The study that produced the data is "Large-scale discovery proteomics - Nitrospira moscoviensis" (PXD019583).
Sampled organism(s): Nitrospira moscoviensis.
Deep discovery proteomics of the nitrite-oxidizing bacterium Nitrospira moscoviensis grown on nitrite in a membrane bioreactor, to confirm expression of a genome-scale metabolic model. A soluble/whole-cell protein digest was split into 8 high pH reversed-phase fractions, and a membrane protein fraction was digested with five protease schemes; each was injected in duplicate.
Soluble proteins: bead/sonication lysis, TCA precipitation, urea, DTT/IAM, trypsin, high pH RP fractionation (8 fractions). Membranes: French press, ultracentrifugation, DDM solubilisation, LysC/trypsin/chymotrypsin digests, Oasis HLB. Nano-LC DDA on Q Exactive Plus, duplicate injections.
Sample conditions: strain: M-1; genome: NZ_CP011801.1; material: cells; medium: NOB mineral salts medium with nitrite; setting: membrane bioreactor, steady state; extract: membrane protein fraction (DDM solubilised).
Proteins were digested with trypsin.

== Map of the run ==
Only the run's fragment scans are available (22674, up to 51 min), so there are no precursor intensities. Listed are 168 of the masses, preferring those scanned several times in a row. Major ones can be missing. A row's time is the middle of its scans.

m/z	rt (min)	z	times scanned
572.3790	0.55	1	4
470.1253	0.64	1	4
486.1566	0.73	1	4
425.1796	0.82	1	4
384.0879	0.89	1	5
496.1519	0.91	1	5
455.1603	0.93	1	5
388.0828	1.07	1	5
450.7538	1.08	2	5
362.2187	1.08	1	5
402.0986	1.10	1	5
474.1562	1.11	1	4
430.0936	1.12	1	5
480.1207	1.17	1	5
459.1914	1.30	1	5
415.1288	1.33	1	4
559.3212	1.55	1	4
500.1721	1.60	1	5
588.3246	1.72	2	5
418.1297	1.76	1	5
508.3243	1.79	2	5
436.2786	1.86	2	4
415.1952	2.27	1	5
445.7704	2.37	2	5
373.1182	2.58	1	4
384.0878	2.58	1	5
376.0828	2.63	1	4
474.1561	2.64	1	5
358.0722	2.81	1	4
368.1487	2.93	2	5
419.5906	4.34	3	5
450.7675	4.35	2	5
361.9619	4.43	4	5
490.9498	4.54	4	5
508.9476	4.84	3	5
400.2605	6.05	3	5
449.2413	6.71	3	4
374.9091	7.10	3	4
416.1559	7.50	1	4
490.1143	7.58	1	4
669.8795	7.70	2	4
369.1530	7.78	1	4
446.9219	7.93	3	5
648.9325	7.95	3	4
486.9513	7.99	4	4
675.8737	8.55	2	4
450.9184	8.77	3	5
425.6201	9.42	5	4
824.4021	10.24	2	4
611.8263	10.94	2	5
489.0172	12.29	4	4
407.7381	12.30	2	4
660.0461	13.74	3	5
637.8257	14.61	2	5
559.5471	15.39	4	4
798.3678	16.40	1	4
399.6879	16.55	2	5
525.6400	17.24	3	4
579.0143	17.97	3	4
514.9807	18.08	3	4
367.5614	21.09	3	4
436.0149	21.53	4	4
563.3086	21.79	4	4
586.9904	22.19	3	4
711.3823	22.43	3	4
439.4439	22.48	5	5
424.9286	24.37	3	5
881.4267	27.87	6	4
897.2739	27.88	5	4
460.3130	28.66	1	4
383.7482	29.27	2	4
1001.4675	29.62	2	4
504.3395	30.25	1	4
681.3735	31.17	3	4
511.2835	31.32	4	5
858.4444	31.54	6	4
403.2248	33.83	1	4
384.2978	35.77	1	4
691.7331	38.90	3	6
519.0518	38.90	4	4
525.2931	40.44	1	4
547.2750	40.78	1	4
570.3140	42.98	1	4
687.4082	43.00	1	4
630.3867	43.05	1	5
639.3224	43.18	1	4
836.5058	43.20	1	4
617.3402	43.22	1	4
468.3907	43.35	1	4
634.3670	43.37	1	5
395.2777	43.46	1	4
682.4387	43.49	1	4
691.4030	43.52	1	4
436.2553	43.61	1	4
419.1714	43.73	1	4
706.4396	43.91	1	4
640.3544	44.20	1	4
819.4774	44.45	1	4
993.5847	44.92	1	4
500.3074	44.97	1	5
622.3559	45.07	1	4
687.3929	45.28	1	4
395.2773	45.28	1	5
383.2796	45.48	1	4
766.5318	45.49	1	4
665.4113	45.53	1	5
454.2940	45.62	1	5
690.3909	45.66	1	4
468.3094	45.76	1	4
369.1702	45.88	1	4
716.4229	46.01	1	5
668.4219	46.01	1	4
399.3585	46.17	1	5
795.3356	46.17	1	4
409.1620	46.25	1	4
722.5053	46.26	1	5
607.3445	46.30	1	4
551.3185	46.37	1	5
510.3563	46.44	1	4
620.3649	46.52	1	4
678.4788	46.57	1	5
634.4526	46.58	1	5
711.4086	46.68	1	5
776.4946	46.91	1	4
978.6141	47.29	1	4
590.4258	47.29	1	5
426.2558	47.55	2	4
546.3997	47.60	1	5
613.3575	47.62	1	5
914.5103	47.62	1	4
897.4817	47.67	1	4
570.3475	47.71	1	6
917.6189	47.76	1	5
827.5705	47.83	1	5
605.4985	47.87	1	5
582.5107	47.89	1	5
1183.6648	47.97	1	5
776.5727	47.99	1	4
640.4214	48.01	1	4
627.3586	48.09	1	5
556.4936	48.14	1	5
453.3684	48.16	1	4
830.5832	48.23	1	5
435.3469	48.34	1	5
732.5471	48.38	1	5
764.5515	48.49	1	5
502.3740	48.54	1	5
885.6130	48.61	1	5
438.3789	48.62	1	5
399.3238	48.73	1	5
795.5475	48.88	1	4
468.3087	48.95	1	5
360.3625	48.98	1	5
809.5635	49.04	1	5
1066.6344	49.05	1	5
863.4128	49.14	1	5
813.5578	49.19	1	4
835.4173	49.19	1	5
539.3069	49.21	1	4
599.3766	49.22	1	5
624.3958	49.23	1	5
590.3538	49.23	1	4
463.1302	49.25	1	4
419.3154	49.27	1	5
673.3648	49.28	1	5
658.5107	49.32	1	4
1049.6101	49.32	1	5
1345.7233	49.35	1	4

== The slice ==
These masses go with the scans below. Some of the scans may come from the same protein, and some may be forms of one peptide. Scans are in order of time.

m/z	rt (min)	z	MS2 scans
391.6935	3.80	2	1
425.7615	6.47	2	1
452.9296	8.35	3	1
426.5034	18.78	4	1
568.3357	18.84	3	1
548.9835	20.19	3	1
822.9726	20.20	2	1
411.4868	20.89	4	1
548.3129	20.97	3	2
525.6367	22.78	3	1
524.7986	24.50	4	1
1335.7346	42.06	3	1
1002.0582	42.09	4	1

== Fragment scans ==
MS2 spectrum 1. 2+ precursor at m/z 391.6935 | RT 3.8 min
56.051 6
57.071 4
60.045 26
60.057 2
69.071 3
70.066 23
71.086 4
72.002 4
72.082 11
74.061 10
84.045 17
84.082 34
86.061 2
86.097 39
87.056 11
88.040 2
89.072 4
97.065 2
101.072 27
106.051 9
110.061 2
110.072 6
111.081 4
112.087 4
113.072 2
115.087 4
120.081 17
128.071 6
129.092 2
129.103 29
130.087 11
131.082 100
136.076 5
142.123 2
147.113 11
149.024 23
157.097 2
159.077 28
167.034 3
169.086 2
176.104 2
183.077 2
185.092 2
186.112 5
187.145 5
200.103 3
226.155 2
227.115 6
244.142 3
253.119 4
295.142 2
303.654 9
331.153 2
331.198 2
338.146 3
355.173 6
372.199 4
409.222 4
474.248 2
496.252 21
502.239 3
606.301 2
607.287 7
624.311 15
Ions assigned: a2+ at 131.082 | b2+ at 159.077 | Q immonium at 101.072 | a1+ at 60.045 | y4+ at 496.252 | F immonium at 120.081 | Q-NH3 immonium at 84.045 | y5+ at 624.311 | y1+ at 106.051 | y5-H2O++ at 303.654 | y5-NH3+ at 607.287 | R-NH3 immonium at 112.087 | y3+ at 409.222 | int. QSR at 372.199 | y2+ at 253.119 | y5-H2O+ at 606.301 | y1-H2O+ at 88.040
Ranked matches: {"SAQSRFS": "98%"}
From: Histidinol dehydrogenase (hisD, A0A0K2G8J1)

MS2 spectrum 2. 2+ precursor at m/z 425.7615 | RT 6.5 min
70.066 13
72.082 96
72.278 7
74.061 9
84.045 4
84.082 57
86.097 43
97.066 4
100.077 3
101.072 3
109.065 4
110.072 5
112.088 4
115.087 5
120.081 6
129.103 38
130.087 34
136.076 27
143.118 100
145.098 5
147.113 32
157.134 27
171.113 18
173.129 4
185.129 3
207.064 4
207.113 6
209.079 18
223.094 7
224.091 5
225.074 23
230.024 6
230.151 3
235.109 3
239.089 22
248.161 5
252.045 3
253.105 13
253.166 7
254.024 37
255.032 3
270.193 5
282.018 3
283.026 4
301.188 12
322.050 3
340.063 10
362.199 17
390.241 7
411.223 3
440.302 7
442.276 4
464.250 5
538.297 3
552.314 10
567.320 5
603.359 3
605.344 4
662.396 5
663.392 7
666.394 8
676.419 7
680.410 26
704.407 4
Ions assigned: a2+ at 143.118 | V immonium at 72.082 | K-NH3 immonium at 84.082 | L/I immonium at 86.097 | y1-H2O+ at 129.103 | y1-NH3+ at 130.087 | y1+ at 147.113 | Y immonium at 136.076 | y5+ at 680.410 | b2+ at 171.113 | T immonium at 74.061 | y6++ at 390.241 | b4+ at 440.302 | y4+ at 567.320 | int. LR at 270.193 | y2+ at 248.161 | y5-H2O+ at 662.396 | R-NH3 immonium at 112.088 | b6+ at 704.407 | b5+ at 603.359 | y2-H2O+ at 230.151 | y3+ at 411.223
Ranked matches: {"AVLRYTK": "99%"}
From: Histidinol dehydrogenase (hisD, A0A0K2G8J1)

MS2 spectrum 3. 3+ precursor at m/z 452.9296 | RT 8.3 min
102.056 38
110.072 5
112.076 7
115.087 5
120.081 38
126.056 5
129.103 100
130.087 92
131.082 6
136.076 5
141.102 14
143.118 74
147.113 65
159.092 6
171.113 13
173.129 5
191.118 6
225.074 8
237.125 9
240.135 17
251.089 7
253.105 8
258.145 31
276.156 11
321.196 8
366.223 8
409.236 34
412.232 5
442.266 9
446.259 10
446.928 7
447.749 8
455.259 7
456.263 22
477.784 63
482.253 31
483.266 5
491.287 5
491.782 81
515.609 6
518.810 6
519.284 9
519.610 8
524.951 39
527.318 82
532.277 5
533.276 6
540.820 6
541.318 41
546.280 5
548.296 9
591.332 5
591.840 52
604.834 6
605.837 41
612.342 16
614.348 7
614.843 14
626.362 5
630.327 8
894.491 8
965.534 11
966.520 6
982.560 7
Ions assigned: y1-H2O+ at 129.103 | y1-NH3+ at 130.087 | b11++ at 491.782 | y1+ at 147.113 | b13++ at 605.837 | b12++ at 541.318 | E immonium at 102.056 | y2-H2O+ at 258.145 | b10++ at 456.263 | b11-NH3+ at 965.534 | y2+ at 276.156 | y4+ at 446.259 | b10-NH3+ at 894.491 | b10-NH3++ at 447.749 | b6++ at 321.196 | p-H2O+++ at 446.928 | b11+ at 982.560 | a2+ at 131.082 | b11-NH3++ at 483.266 | b9-NH3++ at 412.232
Ranked matches: {"ASLRGRAAGAAVEK": "90%"}
From: Histidinol dehydrogenase (hisD, A0A0K2G8J1)

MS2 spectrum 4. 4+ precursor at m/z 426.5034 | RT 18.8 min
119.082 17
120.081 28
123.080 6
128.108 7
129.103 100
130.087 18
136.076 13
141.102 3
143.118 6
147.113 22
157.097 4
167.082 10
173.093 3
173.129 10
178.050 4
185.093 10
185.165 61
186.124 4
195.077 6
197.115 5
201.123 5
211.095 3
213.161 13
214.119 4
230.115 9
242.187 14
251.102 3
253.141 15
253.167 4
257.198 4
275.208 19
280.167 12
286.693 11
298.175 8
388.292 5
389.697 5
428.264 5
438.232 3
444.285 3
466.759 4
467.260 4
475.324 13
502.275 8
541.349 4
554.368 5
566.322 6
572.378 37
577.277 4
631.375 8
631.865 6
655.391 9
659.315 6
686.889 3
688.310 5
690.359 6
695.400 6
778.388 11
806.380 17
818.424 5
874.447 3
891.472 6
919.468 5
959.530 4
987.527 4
Ions assigned: y1-H2O+ at 129.103 | a2+ at 185.165 | y5+ at 572.378 | F immonium at 120.081 | y1+ at 147.113 | y2+ at 275.208 | y1-NH3+ at 130.087 | b2+ at 213.161 | y4+ at 475.324 | int. IPS-H2O at 280.167 | y5++ at 286.693 | y11++ at 631.375 | int. IPS at 298.175 | y12++ at 695.400 | y3+ at 388.292 | y5-H2O+ at 554.368 | y2-H2O+ at 257.198 | y12-NH3++ at 686.889
Ranked matches: {"IVTQADRSFIPSLKK": "99%"}
From: Histidinol dehydrogenase (hisD, A0A0K2G8J1)

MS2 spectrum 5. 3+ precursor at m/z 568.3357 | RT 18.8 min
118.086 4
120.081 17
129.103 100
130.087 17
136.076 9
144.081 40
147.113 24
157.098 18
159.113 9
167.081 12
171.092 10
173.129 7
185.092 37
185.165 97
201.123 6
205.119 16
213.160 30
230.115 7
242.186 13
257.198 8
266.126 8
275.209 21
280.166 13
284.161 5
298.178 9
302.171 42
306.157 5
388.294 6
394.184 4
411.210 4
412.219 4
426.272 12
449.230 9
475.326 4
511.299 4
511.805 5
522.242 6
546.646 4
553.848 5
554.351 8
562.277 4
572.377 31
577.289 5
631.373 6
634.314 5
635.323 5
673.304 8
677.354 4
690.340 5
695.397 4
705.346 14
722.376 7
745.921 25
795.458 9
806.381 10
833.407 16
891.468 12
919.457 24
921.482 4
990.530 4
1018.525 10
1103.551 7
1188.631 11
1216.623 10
The same neutral mass as scan 4, in a different charge state and at about the same time. Shared peaks include that scan's b2+, y1+, y2+, y3+, y4+, y5+, y11++ and y12++.
Ions assigned: y1-H2O+ at 129.103 | a2+ at 185.165 | y5+ at 572.377 | b2+ at 213.160 | y13++ at 745.921 | y1+ at 147.113 | y2+ at 275.209 | y1-NH3+ at 130.087 | F immonium at 120.081 | int. IPS-H2O at 280.166 | int. PSLK at 426.272 | b9+ at 1018.525 | int. IPS at 298.178 | y14++ at 795.458 | y2-H2O+ at 257.198 | y11++ at 631.373 | y3+ at 388.294 | y4+ at 475.326 | y12++ at 695.397
Ranked matches: {"IVTQADRSFIPSLKK": "99%"}
From: Histidinol dehydrogenase (hisD, A0A0K2G8J1)

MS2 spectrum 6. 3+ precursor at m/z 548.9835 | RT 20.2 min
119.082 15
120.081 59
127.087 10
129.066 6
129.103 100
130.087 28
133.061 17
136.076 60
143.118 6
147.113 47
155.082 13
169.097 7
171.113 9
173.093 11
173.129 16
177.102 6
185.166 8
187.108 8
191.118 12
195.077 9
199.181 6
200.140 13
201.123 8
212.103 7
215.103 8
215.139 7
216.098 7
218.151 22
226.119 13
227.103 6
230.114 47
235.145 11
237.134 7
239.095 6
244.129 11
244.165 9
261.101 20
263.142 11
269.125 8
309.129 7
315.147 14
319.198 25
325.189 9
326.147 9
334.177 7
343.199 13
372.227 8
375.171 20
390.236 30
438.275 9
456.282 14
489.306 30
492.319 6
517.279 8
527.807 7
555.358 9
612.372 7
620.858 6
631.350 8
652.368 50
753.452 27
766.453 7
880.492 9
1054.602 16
Ions assigned: y1-H2O+ at 129.103 | Y immonium at 136.076 | y6+ at 652.368 | y1+ at 147.113 | y4+ at 390.236 | y5+ at 489.306 | y1-NH3+ at 130.087 | y3+ at 319.198 | y2+ at 218.151 | b4+ at 456.282 | b3+ at 343.199 | int. ATA-H2O at 226.119 | y2-H2O+ at 200.140 | int. ATA at 244.129 | b9+ at 880.492 | b3-H2O+ at 325.189 | b4-H2O+ at 438.275 | int. GPGN at 326.147 | a2+ at 187.108 | y4-H2O+ at 372.227 | b2+ at 215.103 | int. PGN at 269.125 | y2-NH3+ at 201.123 | b6+ at 612.372 | b8+ at 766.453 | int. YVA at 334.177 | int. GPG at 212.103
Ranked matches: {"VDKIVGPGNIYVATAK": "99%"}
From: Histidinol dehydrogenase (hisD, A0A0K2G8J1)

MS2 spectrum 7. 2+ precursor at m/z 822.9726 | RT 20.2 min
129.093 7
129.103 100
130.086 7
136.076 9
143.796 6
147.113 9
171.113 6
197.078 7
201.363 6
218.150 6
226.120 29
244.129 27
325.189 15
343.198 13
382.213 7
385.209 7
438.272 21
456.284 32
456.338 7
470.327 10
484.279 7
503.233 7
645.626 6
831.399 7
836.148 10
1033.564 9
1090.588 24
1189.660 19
Same neutral mass as scan 6, at another charge and at about the same time. The peaks in common include scan 6's b3+, b4+, y1+ and y2+.
Ions assigned: y1-H2O+ at 129.103 | b4+ at 456.284 | int. ATA-H2O at 226.120 | int. ATA at 244.129 | y11+ at 1090.588 | b4-H2O+ at 438.272 | y12+ at 1189.660 | b3-H2O+ at 325.189 | b3+ at 343.198 | y1+ at 147.113 | y10+ at 1033.564 | Y immonium at 136.076 | y1-NH3+ at 130.086 | y2+ at 218.150
Ranked matches: {"VDKIVGPGNIYVATAK": "90%"}
From: Histidinol dehydrogenase (hisD, A0A0K2G8J1)

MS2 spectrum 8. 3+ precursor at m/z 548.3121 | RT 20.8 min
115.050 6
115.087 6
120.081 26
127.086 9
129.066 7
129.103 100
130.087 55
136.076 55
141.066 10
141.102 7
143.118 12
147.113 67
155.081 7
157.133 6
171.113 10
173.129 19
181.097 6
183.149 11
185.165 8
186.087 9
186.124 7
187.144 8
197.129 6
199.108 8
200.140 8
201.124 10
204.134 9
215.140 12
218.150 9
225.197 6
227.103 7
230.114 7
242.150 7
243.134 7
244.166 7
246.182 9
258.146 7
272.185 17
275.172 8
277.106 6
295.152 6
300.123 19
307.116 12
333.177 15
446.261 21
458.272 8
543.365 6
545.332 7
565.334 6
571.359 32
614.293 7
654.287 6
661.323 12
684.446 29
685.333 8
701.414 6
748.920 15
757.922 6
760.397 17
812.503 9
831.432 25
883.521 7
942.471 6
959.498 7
Ions assigned: y1-H2O+ at 129.103 | y1+ at 147.113 | y1-NH3+ at 130.087 | b5+ at 571.359 | b6+ at 684.446 | y8+ at 831.432 | a2+ at 173.129 | y7+ at 760.397 | b14++ at 748.920 | y6+ at 661.323 | b2+ at 201.124 | b7+ at 812.503 | b4+ at 458.272 | y9+ at 959.498 | b8+ at 883.521 | a5+ at 543.365 | y9-NH3+ at 942.471
Ranked matches: {"TVRTILQAVERGGDK": "99%"}
From: Histidinol dehydrogenase (hisD, A0A0K2G8J1)

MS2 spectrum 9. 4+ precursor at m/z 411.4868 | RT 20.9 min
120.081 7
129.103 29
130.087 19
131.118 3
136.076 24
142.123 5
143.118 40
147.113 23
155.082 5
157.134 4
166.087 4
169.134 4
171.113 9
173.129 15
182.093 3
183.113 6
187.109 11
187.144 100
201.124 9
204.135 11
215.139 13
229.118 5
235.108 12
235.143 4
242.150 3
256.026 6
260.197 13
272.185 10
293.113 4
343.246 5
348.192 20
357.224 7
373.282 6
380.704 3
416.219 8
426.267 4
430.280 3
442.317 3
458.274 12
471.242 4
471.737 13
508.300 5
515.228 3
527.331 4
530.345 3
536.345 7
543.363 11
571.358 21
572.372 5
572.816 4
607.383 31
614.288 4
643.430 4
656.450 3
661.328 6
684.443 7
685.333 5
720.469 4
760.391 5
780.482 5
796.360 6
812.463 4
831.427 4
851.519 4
The same neutral mass as scan 8, in a different charge state and at about the same time. Shared peaks include that scan's b2+, b4+, b5+, b6+, y1+, y6+, y7+ and y8+.
Ions assigned: y1-H2O+ at 129.103 | y1+ at 147.113 | b5+ at 571.358 | y1-NH3+ at 130.087 | a2+ at 173.129 | y9-NH3++ at 471.737 | b4+ at 458.274 | a5+ at 543.363 | b2+ at 201.124 | y8++ at 416.219 | b3+ at 357.224 | b6+ at 684.443 | y6+ at 661.328 | b2-H2O+ at 183.113 | y7+ at 760.391 | y9-H2O++ at 471.242 | y8+ at 831.427 | a6+ at 656.450 | y7++ at 380.704 | a4+ at 430.280
Ranked matches: {"TVRTILQAVERGGDK": "99%"}
From: Histidinol dehydrogenase (hisD, A0A0K2G8J1)

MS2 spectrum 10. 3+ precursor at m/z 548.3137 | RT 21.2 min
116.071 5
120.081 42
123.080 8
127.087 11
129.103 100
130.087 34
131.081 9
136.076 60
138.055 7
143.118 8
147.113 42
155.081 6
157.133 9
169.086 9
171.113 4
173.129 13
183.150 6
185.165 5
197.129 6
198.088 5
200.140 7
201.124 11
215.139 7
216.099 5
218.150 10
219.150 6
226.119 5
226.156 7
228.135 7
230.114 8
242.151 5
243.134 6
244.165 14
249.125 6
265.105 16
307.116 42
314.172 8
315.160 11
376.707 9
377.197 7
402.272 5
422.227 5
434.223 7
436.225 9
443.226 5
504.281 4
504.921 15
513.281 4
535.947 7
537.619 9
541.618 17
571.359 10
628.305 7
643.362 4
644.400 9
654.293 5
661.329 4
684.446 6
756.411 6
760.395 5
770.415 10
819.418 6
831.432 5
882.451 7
The same neutral mass as scan 9, in a different charge state and at about the same time. Recurring here: that scan's b2+, b5+, b6+, y1+, y6+, y7+ and y8+.
Ions assigned: y1-H2O+ at 129.103 | y1+ at 147.113 | y1-NH3+ at 130.087 | a2+ at 173.129 | b2+ at 201.124 | b5+ at 571.359 | b6+ at 684.446 | y7+ at 760.395 | y8+ at 831.432 | y6+ at 661.329
Ranked matches: {"TVRTILQAVERGGDK": "99%"}
From: Histidinol dehydrogenase (hisD, A0A0K2G8J1)

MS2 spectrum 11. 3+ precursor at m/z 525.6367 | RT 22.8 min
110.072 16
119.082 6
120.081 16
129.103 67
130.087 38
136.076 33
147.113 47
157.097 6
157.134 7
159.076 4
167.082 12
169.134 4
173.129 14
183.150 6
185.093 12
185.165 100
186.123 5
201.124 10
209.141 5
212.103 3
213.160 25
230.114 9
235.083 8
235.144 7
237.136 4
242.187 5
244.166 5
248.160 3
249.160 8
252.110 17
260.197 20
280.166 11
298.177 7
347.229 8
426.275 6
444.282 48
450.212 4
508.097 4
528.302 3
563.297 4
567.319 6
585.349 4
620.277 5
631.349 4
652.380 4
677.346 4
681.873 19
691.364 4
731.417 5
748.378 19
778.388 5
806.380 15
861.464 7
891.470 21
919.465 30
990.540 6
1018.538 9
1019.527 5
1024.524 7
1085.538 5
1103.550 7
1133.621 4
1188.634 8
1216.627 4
Compared with scan 4, this peptide measures about 128.10 Da lighter. The peaks in common include scan 4's b2+ and y1+. Shifted by that mass, divided by the ion's charge: that scan's y3+ to 260.197 (y2+ here), y4+ to 347.229 (y3+ here), y5+ to 444.282 (y4+ here), y11++ to 567.319 (y10++ here), y12++ to 631.349 (y11++ here).
Ions assigned: a2+ at 185.165 | y1-H2O+ at 129.103 | y4+ at 444.282 | y1+ at 147.113 | y1-NH3+ at 130.087 | b2+ at 213.160 | y2+ at 260.197 | y12++ at 681.873 | F immonium at 120.081 | int. VT-CO at 173.129 | int. PS at 185.093 | int. PS-H2O at 167.082 | int. IPS-H2O at 280.166 | int. VT at 201.124 | int. TQ at 230.114 | b9+ at 1018.538 | y3+ at 347.229 | int. IPS at 298.177 | a9+ at 990.540 | y4-H2O+ at 426.275 | y10++ at 567.319 | int. PS-CO at 157.097 | y2-H2O+ at 242.187 | y11++ at 631.349 | int. TQ-H2O at 212.103
Ranked matches: {"IVTQADRSFIPSLK": "99%"}
From: Histidinol dehydrogenase (hisD, A0A0K2G8J1)

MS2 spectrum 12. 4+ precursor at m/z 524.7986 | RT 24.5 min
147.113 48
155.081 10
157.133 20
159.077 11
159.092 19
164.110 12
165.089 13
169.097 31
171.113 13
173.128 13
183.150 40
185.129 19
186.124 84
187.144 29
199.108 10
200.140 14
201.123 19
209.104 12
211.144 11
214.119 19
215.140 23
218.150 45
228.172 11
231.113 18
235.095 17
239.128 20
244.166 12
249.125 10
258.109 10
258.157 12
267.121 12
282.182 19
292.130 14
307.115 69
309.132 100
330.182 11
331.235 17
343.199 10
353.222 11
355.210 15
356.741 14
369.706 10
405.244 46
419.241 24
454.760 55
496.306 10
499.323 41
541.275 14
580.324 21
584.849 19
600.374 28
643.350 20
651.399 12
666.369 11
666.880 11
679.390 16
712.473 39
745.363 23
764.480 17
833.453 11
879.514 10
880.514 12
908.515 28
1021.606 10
Ions assigned: y1+ at 147.113 | y2+ at 218.150 | y7+ at 745.363 | b16+++ at 580.324 | y2-NH3+ at 201.123 | y3+ at 355.210 | y2-H2O+ at 200.140 | y5+ at 541.275 | b2-NH3+ at 211.144 | b2+ at 228.172 | b3+ at 343.199 | y7+++ at 249.125
Ranked matches: {"VKDPLVRLANIEGFDAHAK with an M+3 precursor": "85%"}
From: Histidinol dehydrogenase (hisD, A0A0K2G8J1)

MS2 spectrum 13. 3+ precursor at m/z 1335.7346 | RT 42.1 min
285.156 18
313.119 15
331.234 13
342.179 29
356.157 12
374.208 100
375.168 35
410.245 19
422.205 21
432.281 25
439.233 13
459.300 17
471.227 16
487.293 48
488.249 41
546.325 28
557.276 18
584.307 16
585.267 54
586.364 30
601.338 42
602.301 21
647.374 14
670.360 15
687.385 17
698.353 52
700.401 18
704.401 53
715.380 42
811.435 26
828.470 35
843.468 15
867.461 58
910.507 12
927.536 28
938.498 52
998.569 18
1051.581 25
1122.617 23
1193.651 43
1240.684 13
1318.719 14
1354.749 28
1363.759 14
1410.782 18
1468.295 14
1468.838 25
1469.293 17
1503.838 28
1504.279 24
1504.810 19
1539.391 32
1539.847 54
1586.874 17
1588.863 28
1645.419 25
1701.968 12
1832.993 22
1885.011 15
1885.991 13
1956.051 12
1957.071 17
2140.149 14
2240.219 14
Ions assigned: int. PYL at 374.208 | y8+ at 867.461 | b6-NH3+ at 585.267 | y7+ at 704.401 | y9+ at 938.498 | b7-NH3+ at 698.353 | int. PYLL at 487.293 | y12+ at 1193.651 | b7+ at 715.380 | int. INPY at 488.249 | int. NPY at 375.168 | b8+ at 828.470 | int. PYLLV at 586.364 | b4+ at 342.179 | b9+ at 927.536 | y5+ at 546.325 | y30++ at 1503.838 | y32++ at 1588.863 | b8-NH3+ at 811.435 | y10+ at 1051.581 | y4+ at 432.281 | y33++ at 1645.419 | y11+ at 1122.617 | b5-NH3+ at 422.205 | b6+ at 602.301 | b10+ at 998.569 | y28++ at 1410.782 | int. GIN at 285.156 | a7+ at 687.385 | y20-NH3+ at 1957.071 | b38-H2O++ at 1885.011 | y26++ at 1318.719 | y6+ at 647.374 | y14+ at 1363.759 | y29++ at 1468.295 | b5+ at 439.233 | y24++ at 1240.684 | y3+ at 331.234 | y34++ at 1701.968 | b9-NH3+ at 910.507
Ranked matches: {"GGINPYLLVAADIAGVTEIYRLGGVQAVAALAYGTNTIAK with an M+1 precursor": "99%"}
From: Histidinol dehydrogenase (hisD, A0A0K2G8J1)

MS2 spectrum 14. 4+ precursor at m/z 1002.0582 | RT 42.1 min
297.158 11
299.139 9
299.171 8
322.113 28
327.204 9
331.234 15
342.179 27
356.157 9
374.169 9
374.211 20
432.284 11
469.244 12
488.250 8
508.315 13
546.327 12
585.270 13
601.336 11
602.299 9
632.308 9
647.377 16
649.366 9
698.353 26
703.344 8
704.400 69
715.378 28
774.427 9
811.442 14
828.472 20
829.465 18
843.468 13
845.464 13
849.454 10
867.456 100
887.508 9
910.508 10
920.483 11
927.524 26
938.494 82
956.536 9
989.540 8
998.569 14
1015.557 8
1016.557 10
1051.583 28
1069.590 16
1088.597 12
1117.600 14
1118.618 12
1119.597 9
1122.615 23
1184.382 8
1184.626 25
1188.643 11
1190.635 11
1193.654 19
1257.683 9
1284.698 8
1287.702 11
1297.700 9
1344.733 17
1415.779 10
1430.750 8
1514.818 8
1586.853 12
Ions assigned: y8+ at 867.456 | y9+ at 938.494 | y7+ at 704.400 | y10+ at 1051.583 | b7+ at 715.378 | b4+ at 342.179 | b7-NH3+ at 698.353 | b9+ at 927.524 | b12+ at 1184.626 | y11+ at 1122.615 | int. PYL at 374.211 | b8+ at 828.472 | y12+ at 1193.654 | y6+ at 647.377 | b11+ at 1069.590 | y3+ at 331.234 | b10+ at 998.569 | b8-NH3+ at 811.442 | b6-NH3+ at 585.270 | y5+ at 546.327 | y9-H2O+ at 920.483 | y4+ at 432.284 | b9-NH3+ at 910.508 | y8-H2O+ at 849.454 | b6+ at 602.299 | int. GTNT at 374.169 | b13+ at 1297.700 | int. LGGV at 327.204 | int. VQA at 299.171 | int. INPY at 488.250
Ranked matches: {"GGINPYLLVAADIAGVTEIYRLGGVQAVAALAYGTNTIAK with an M+1 precursor": "85%"}
From: Histidinol dehydrogenase (hisD, A0A0K2G8J1)

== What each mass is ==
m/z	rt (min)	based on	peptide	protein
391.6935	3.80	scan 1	SAQSRFS	hisD
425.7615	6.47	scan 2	AVLRYTK	hisD
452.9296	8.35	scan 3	ASLRGRAAGAAVEK	hisD
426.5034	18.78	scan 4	IVTQADRSFIPSLKK	hisD
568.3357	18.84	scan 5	IVTQADRSFIPSLKK	hisD
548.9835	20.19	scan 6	VDKIVGPGNIYVATAK	hisD
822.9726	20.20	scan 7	VDKIVGPGNIYVATAK	hisD
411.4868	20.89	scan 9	TVRTILQAVERGGDK	hisD
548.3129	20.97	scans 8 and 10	TVRTILQAVERGGDK	hisD
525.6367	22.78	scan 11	IVTQADRSFIPSLK	hisD
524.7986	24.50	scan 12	VKDPLVRLANIEGFDAHAK with an M+3 precursor	hisD
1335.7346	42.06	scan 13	GGINPYLLVAADIAGVTEIYRLGGVQAVAALAYGTNTIAK with an M+1 precursor	hisD
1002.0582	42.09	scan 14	GGINPYLLVAADIAGVTEIYRLGGVQAVAALAYGTNTIAK with an M+1 precursor	hisD

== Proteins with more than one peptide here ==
- Scans 1, 2, 3, 4, 5, 6, 7, 8, 9, 10, 11, 12, 13 and 14: 9 peptides of Histidinol dehydrogenase (hisD, A0A0K2G8J1). These scans cover residues 3-53, 164-219 and 402-427 of its 427 residues.